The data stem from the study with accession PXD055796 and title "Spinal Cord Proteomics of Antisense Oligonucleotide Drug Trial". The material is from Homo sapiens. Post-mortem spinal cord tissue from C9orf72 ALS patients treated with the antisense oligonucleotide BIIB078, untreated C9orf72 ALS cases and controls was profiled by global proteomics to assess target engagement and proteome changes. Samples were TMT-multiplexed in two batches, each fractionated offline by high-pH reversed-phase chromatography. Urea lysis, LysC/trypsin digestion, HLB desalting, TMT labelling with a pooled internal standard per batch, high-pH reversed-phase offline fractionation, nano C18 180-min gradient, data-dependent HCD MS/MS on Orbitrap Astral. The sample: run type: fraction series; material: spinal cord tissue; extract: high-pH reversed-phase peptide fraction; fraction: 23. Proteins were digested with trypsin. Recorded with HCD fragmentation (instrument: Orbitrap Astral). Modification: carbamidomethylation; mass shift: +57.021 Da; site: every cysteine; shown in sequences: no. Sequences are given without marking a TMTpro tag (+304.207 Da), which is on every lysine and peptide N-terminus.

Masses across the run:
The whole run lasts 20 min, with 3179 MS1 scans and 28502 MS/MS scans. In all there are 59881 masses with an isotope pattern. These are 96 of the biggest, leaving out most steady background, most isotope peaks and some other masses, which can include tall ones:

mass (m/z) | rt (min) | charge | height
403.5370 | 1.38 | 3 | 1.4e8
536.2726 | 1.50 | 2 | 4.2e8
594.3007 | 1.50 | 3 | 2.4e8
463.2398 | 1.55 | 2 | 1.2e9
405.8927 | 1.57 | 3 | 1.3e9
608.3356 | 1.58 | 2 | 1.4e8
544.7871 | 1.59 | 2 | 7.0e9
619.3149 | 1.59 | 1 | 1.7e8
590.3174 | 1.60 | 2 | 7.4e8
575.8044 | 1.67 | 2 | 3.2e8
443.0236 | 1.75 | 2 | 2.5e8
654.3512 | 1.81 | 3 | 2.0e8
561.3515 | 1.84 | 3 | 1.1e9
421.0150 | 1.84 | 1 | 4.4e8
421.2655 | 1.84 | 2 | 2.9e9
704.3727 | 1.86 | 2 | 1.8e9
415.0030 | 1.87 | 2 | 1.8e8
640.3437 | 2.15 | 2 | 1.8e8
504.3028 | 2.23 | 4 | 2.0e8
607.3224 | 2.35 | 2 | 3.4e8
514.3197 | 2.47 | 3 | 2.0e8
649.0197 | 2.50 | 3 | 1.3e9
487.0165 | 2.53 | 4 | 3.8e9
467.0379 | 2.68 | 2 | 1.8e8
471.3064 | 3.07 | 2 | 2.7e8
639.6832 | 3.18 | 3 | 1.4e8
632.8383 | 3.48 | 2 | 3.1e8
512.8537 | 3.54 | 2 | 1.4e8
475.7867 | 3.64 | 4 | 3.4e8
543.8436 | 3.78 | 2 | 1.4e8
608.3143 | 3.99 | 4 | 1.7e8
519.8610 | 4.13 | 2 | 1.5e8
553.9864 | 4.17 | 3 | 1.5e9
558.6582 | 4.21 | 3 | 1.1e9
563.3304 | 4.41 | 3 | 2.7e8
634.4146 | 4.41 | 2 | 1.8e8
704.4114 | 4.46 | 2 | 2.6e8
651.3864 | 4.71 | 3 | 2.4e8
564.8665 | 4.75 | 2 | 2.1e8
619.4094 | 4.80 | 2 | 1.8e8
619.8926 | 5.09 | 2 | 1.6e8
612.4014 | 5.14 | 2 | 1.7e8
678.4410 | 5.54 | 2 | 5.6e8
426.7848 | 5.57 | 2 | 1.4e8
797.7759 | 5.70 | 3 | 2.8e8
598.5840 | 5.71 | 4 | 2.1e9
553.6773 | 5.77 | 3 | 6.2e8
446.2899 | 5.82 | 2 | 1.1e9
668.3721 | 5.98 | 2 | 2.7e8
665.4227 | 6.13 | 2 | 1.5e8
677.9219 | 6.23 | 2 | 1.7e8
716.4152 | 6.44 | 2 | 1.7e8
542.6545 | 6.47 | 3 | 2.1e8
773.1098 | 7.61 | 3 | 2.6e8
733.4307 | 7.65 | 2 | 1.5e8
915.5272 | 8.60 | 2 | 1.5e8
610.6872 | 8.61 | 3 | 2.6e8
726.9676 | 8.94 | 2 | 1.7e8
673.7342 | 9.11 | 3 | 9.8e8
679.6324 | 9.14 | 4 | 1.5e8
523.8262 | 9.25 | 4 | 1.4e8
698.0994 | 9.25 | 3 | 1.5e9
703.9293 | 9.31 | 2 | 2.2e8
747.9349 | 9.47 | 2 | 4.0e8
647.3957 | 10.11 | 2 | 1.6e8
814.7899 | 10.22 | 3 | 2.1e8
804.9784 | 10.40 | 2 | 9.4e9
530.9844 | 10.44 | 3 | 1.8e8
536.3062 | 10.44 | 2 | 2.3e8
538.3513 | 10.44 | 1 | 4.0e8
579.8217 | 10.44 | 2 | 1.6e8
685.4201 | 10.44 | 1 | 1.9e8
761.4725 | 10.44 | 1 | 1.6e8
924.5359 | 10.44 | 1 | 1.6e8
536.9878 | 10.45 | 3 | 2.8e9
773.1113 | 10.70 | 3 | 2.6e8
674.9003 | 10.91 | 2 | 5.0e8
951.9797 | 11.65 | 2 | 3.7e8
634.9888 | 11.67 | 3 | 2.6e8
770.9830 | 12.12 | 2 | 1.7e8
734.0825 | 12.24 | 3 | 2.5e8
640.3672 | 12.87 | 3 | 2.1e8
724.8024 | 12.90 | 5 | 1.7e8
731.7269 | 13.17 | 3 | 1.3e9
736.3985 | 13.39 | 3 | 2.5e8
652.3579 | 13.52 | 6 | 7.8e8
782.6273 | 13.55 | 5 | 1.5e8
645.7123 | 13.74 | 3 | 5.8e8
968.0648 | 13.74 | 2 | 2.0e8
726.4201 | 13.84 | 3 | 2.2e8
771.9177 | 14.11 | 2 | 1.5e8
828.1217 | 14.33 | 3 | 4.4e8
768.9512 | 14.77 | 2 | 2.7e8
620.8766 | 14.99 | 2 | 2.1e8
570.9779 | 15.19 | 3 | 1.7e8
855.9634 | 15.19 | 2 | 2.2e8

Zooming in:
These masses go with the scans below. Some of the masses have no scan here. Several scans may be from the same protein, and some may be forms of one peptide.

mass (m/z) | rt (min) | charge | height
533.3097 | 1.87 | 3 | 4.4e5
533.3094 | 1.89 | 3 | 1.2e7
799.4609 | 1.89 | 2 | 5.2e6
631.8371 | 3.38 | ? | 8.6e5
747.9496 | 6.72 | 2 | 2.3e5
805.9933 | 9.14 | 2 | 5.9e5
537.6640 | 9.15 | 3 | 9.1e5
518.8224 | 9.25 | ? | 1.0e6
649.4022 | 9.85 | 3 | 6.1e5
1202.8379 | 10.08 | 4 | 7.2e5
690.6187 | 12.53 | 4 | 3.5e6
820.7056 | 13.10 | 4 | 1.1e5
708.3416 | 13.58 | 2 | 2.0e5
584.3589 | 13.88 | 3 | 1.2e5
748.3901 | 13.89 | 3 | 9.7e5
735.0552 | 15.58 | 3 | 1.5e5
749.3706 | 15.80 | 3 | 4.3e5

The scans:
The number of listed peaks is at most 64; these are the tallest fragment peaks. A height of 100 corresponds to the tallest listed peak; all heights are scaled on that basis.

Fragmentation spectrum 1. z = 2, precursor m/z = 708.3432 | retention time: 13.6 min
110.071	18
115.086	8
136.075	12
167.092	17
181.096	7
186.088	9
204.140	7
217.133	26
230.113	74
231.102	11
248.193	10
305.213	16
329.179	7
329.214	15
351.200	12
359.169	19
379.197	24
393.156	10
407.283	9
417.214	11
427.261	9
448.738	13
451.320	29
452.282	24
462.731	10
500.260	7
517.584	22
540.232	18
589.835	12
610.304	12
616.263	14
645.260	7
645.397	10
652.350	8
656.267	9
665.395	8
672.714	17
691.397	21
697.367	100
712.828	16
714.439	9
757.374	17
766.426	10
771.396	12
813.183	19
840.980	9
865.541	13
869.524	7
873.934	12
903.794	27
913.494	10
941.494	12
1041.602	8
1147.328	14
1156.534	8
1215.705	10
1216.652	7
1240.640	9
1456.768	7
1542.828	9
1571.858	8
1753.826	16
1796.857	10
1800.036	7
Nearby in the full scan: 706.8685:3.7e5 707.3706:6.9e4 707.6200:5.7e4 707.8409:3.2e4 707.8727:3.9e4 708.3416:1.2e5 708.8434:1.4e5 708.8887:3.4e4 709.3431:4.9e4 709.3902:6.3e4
Fragment ions: 230.113: y2+, 305.213: cleaved tag, 359.169: internal NPF, 393.156: internal FNM, 452.282: b1+, 697.367: b3+, 913.494: a5+, 941.494: b5+
Candidates:
* FMNPFNMPN, high, 95%
Source protein: Stress-induced-phosphoprotein 1 (STIP1, P31948)

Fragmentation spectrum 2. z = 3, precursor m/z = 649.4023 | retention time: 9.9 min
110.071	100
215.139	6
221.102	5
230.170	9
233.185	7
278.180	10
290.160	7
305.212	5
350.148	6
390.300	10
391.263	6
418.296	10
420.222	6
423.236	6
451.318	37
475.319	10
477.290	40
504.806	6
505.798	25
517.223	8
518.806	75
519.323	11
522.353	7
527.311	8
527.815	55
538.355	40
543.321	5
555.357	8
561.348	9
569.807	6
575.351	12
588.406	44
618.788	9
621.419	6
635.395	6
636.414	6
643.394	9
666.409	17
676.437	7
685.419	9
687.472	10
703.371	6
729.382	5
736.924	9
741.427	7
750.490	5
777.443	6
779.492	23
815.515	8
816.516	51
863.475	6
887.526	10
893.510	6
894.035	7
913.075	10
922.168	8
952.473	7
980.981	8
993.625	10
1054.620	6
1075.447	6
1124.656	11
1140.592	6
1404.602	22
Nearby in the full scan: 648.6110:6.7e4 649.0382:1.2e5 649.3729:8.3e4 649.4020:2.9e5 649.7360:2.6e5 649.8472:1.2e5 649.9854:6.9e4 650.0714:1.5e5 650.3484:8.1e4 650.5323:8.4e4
Fragment ions: 110.071: H immonium, 215.139: internal TL, 305.212: cleaved tag, 390.300: a1+, 418.296: b1+, 451.318: y1+, 475.319: b2+, 477.290: b6++, 518.806: b7-H2O++, 527.815: b7++, 538.355: y2+, 575.351: b8-H2O++, 588.406: b3+, 643.394: precursor-H2O+++, 666.409: y3+, 687.472: b4+, 779.492: y4+, 816.516: b5+, 993.625: y6+, 1054.620: b7+
Candidates:
* IGIVEHTLLQSK, very high, 99%
Source protein: Intraflagellar transport protein 57 homolog (IFT57, Q9NWB7)

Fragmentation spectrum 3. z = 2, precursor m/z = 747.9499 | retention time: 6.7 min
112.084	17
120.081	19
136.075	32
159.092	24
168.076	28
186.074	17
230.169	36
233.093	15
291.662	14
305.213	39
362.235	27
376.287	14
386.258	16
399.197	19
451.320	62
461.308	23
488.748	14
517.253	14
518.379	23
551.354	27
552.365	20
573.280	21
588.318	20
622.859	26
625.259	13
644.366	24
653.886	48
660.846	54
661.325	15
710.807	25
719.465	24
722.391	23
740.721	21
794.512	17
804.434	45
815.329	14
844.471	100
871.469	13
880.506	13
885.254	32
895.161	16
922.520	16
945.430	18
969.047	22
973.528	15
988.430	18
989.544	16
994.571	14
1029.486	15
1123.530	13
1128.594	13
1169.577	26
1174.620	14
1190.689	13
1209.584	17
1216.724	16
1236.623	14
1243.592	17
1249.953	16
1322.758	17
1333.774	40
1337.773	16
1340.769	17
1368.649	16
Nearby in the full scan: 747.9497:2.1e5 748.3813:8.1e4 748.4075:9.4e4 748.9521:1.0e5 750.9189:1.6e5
Fragment ions: 159.092: W immonium, 305.213: cleaved tag, 362.235: b1+, 451.320: y1+, 552.365: y2+, 644.366: b5+
Candidates:
* GGPAGLWTK, low, 50%
* other, low, 50%
Source protein: Olfactomedin-like protein 3 (OLFML3, Q9NRN5), if the peptide is right

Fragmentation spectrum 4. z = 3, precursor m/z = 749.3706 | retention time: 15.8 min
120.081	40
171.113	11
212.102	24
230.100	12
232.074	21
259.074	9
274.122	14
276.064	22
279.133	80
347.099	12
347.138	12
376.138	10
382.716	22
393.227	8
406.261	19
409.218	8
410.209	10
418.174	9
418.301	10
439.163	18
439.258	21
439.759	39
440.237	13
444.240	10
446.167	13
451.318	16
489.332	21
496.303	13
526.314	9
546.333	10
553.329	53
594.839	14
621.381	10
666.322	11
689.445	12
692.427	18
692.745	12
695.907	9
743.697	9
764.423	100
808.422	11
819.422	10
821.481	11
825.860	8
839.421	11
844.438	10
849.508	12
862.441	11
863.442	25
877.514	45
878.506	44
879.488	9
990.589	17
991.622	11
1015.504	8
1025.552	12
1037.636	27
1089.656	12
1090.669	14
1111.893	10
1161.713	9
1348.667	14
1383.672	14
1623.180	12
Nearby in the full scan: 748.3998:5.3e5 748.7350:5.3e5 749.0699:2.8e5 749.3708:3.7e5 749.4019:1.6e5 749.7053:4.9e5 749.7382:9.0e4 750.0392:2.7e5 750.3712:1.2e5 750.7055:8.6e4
Fragment ions: 120.081: F immonium, 279.133: y2+, 347.099: internal ACD, 406.261: b1+, 439.163: y3+, 446.167: internal VACD, 553.329: b2+, 743.697: precursor-NH3+++, 764.423: b4+, 849.508: a5+, 877.514: b5+, 990.589: b6+, 1089.656: b7+, 1090.669: b7+ isotope
Candidates:
* TFPNLLVACDVCLCPY, very high, 99%
Source protein: Delta-aminolevulinic acid dehydratase (ALAD, P13716)

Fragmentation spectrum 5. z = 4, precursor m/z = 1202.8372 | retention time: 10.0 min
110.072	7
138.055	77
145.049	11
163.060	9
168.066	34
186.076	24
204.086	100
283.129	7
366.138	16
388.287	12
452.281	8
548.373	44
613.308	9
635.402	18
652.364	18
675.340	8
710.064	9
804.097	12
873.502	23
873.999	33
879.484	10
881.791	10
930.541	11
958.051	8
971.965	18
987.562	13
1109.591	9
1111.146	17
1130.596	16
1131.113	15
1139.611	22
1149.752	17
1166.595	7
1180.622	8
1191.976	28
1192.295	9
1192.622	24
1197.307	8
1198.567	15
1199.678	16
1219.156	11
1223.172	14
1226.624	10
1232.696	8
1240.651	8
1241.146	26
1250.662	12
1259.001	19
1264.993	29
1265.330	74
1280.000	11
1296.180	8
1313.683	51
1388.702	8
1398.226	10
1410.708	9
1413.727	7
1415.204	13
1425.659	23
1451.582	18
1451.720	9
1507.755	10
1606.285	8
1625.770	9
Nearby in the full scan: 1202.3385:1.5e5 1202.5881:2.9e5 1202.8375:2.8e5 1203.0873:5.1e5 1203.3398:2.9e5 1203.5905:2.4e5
Fragment ions: 138.055: ox HexNAc fragment, 168.066: ox HexNAc-2H2O, 186.076: ox HexNAc-H2O, 204.086: ox HexNAc, 366.138: ox HexHexNAc, 452.281: b1+, 548.373: y2+, 635.402: y3+, 652.364: b3+, 873.502: y10++, 873.999: y10++ isotope, 879.484: b5+, 1130.596: b15-NH3++, 1197.307: Y0+++, 1264.993: Y1+++, 1265.330: Y1+++ isotope, 1313.683: y9+
Candidates:
* FAEINGSALCSYNLKPSEYTTSPK, glycosylated (about 1216 Da of glycan, composition uncertain), taking the precursor as the M+2 isotope peak, high, 90%
Source protein: Choline transporter-like protein 1 (SLC44A1, Q8WWI5)

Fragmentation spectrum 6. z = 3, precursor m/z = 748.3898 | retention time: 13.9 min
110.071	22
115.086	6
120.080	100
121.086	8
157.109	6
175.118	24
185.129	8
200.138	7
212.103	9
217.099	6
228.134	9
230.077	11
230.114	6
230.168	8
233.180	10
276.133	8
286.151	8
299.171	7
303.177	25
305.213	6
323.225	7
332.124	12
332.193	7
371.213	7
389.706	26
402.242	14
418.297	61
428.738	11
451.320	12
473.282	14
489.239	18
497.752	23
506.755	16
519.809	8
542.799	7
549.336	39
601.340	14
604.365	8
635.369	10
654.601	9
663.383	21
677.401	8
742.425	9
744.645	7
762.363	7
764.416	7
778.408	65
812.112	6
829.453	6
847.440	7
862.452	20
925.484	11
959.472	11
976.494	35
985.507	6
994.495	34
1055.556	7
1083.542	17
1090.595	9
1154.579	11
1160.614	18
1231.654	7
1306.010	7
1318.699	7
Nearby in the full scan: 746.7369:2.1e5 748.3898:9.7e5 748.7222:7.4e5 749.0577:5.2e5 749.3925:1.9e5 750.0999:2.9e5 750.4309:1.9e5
Fragment ions: 120.080: F immonium, 157.109: y1-H2O+, 175.118: y1+, 185.129: internal AL, 200.138: internal LN-CO, 212.103: internal SAA-H2O, 228.134: internal LN, 230.077: internal ND, 230.114: internal SAA, 276.133: internal FQ, 286.151: y2-NH3+, 299.171: internal ALN, 303.177: y2+, 305.213: cleaved tag, 402.242: y3+, 418.297: b1+, 473.282: y4+, 549.336: b2+, 601.340: y5+, 663.383: b3+, 778.408: b4+, 862.452: y7+, 925.484: b5+, 959.472: y8-NH3+, 976.494: y8+, 994.495: b6-H2O+, 1055.556: a7+, 1083.542: b7+, 1154.579: b8+, 1160.614: y10+, 1231.654: y11+
Candidates:
* LMNDFSAALNNFQAVQR, very high, 99%
Source protein: Syntaxin-12 (STX12, Q86Y82)

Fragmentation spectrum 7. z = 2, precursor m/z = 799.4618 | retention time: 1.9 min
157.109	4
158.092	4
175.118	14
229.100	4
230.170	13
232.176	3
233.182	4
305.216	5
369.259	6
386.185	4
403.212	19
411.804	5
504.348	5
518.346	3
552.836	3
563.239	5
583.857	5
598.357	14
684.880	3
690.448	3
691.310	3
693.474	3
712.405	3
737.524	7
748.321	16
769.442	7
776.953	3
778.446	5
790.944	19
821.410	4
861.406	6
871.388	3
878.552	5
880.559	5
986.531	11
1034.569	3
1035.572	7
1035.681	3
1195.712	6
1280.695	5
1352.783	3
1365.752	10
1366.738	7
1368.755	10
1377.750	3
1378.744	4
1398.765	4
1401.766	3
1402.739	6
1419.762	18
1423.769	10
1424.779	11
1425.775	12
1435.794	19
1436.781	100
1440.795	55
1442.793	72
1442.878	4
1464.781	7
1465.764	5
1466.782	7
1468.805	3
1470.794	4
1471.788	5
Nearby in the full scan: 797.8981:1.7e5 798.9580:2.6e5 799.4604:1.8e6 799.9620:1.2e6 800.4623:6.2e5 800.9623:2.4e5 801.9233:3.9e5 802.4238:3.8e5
Fragment ions: 157.109: y1-H2O+, 158.092: y1-NH3+, 175.118: y1+, 305.216: cleaved tag, 386.185: y3-NH3+, 403.212: y3+, 518.346: b4++, 563.239: y4+, 598.357: b5++, 691.310: y5+, 712.405: b7++, 737.524: b1+, 748.321: y6+, 790.944: precursor-NH3++, 861.406: y7+, 1035.681: b4+, 1195.712: b5+
Candidates:
* KIGQCPMR, very high, 99%
Source protein: Lambda-crystallin homolog (CRYL1, Q9Y2S2)

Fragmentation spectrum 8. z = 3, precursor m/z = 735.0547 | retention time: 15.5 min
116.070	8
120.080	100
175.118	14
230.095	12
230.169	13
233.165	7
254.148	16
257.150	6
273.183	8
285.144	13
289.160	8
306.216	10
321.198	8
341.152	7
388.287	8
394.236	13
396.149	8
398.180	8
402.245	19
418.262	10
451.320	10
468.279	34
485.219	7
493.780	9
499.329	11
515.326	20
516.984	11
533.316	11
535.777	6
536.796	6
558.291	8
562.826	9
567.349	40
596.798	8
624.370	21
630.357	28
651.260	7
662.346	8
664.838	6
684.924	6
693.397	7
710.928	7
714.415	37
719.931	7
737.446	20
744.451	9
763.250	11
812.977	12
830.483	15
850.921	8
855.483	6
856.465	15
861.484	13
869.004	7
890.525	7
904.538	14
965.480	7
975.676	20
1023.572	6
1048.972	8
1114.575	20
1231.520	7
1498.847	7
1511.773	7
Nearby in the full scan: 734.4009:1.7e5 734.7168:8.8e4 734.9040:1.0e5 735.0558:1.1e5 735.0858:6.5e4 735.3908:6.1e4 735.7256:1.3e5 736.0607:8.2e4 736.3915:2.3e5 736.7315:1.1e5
Fragment ions: 120.080: F immonium, 175.118: y1+, 289.160: y2+, 402.245: y3+, 468.279: b1+, 485.219: internal PCNL, 515.326: y4+, 567.349: b2+, 630.357: y5+, 714.415: b3+, 861.484: b4+, 1114.575: y9+
Candidates:
* YVFFLDPCNLDLINR, very high, 99%
Source protein: Choline transporter-like protein 1 (SLC44A1, Q8WWI5)

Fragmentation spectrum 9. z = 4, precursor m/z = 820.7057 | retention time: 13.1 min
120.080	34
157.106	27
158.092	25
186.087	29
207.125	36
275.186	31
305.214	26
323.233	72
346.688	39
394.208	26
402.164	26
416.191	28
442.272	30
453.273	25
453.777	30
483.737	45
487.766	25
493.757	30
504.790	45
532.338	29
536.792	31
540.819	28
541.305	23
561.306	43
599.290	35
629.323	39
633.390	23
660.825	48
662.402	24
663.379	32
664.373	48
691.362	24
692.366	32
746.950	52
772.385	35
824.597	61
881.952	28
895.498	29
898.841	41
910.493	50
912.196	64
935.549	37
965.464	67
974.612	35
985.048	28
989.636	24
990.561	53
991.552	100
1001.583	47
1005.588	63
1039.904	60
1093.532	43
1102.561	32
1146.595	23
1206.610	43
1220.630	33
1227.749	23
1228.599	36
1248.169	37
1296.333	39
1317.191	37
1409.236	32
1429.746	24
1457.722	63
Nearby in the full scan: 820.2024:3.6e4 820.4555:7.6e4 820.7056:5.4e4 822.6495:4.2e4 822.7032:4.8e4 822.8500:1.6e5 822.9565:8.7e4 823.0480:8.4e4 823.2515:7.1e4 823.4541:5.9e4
Fragment ions: 120.080: F immonium, 157.106: y1-H2O+, 158.092: y1-NH3+, 305.214: cleaved tag, 532.338: b2+, 662.402: y5+, 664.373: a3+, 692.366: b3+, 935.549: y13-NH3++, 965.464: b6+, 1093.532: b7+, 1206.610: b8+
Candidates:
* QVCSGEQLANLDKNILHSFVQLR isolated at M+2, low, 60%
* HSGGSPEHLQKHALGGSLEHLPRAR, very low, 10%
* other, very low, 30%
Source protein: Exocyst complex component 5 (EXOC5, O00471), if the peptide is right

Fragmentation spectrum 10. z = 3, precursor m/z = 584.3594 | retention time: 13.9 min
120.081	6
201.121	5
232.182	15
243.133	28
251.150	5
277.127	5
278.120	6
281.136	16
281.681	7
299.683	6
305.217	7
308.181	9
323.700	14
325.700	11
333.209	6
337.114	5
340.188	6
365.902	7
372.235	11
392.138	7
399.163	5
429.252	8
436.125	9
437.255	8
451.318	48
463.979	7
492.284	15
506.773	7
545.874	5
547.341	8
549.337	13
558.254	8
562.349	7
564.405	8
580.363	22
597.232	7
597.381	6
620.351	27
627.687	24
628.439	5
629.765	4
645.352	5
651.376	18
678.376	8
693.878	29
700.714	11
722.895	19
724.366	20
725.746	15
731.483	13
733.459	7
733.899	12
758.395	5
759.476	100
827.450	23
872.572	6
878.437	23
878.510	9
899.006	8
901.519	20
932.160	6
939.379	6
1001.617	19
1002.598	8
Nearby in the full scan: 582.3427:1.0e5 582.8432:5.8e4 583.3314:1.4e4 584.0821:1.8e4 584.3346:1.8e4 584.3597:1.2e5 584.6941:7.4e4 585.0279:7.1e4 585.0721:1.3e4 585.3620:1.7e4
Fragment ions: 281.681: y2-H2O++, 305.217: cleaved tag, 451.318: y1+, 549.337: b2+, 562.349: y2-H2O+, 580.363: y2+, 731.483: a4+, 759.476: b4+, 872.572: b5+, 1001.617: b6+
Candidates:
* MLPLLEVAEK, very high, 99%
Source protein: Olfactomedin-like protein 3 (OLFML3, Q9NRN5)

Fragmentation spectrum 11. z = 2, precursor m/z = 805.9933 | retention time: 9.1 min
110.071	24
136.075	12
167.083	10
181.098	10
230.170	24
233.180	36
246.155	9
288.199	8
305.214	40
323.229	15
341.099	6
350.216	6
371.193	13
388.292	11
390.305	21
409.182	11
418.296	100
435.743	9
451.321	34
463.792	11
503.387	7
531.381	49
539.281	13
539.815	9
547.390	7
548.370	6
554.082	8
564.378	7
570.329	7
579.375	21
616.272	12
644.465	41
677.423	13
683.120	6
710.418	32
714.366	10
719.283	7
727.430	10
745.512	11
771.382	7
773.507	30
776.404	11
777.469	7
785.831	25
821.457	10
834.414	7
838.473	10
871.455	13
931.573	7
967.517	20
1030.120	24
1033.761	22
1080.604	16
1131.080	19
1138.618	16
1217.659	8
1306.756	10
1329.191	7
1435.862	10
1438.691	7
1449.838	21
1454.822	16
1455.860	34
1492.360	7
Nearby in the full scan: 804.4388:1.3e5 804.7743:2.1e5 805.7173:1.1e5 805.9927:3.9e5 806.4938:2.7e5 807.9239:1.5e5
Fragment ions: 305.214: cleaved tag, 371.193: internal LEQ, 390.305: a1+, 418.296: b1+, 451.321: y1+, 503.387: a2+, 531.381: b2+, 579.375: y2+, 644.465: b3+, 710.418: y3+, 745.512: a4+, 773.507: b4+, 821.457: y4-NH3+, 838.473: y4+, 967.517: y5+, 1080.604: y6+
Candidates:
* LILEQMQK, very high, 99%
Source protein: Stress-induced-phosphoprotein 1 (STIP1, P31948)

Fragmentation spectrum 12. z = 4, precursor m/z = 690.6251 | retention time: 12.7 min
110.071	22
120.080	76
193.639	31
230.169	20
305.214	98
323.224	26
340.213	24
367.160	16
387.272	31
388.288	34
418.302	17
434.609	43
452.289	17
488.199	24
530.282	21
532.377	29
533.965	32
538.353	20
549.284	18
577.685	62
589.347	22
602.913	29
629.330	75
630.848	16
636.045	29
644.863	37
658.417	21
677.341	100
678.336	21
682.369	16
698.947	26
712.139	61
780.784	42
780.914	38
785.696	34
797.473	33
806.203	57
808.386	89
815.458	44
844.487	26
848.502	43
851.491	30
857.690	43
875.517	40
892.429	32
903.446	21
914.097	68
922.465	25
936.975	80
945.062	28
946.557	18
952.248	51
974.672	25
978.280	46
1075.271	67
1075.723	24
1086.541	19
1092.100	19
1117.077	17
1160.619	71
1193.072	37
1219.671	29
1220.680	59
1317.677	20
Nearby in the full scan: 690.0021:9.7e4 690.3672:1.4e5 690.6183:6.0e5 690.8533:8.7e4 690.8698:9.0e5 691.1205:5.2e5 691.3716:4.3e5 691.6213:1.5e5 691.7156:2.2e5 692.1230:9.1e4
Fragment ions: 305.214: cleaved tag, 387.272: y3+, 677.341: b4+, 808.386: b5+, 903.446: b6-H2O+, 1160.619: y10+
Candidates:
* EGADMLM(ox)VKPGMPYLDIVR, low, 55%
* other, low, 45%
Source protein: Delta-aminolevulinic acid dehydratase (ALAD, P13716), if the peptide is right

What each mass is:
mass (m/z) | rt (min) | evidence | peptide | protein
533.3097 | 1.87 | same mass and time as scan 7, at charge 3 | KIGQCPMR | CRYL1
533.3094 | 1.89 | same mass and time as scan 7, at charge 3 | KIGQCPMR | CRYL1
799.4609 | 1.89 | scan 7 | KIGQCPMR | CRYL1
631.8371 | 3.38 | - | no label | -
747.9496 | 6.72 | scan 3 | GGPAGLWTK (uncertain) | OLFML3, if the peptide is right
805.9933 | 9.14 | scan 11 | LILEQMQK | STIP1
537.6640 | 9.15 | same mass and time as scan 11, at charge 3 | LILEQMQK | STIP1
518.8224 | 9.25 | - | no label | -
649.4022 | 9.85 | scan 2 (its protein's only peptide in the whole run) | IGIVEHTLLQSK | IFT57 (rests on one peptide)
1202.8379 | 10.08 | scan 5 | FAEINGSALCSYNLKPSEYTTSPK plus an N-glycan near 1216 Da; its composition is open, taking the precursor as the M+2 isotope peak | SLC44A1
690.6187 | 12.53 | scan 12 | EGADMLM(ox)VKPGMPYLDIVR (uncertain) | ALAD, if the peptide is right
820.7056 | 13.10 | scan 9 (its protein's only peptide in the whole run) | QVCSGEQLANLDKNILHSFVQLR isolated at M+2 (uncertain) | EXOC5, if the peptide is right (rests on one peptide)
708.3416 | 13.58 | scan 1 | FMNPFNMPN | STIP1
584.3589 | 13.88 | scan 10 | MLPLLEVAEK | OLFML3
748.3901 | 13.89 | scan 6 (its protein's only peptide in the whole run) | LMNDFSAALNNFQAVQR | STX12 (rests on one peptide)
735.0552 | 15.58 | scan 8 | YVFFLDPCNLDLINR | SLC44A1
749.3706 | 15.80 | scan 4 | TFPNLLVACDVCLCPY | ALAD

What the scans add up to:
- Scans 1 and 11: 2 peptides of Stress-induced-phosphoprotein 1 (STIP1, P31948). These scans cover residues 124-132 and 506-513 of its 543 residues.
- Scans 5 and 8: 2 peptides of Choline transporter-like protein 1 (SLC44A1, Q8WWI5). These scans cover residues 91-105 and 131-154 of its 657 residues.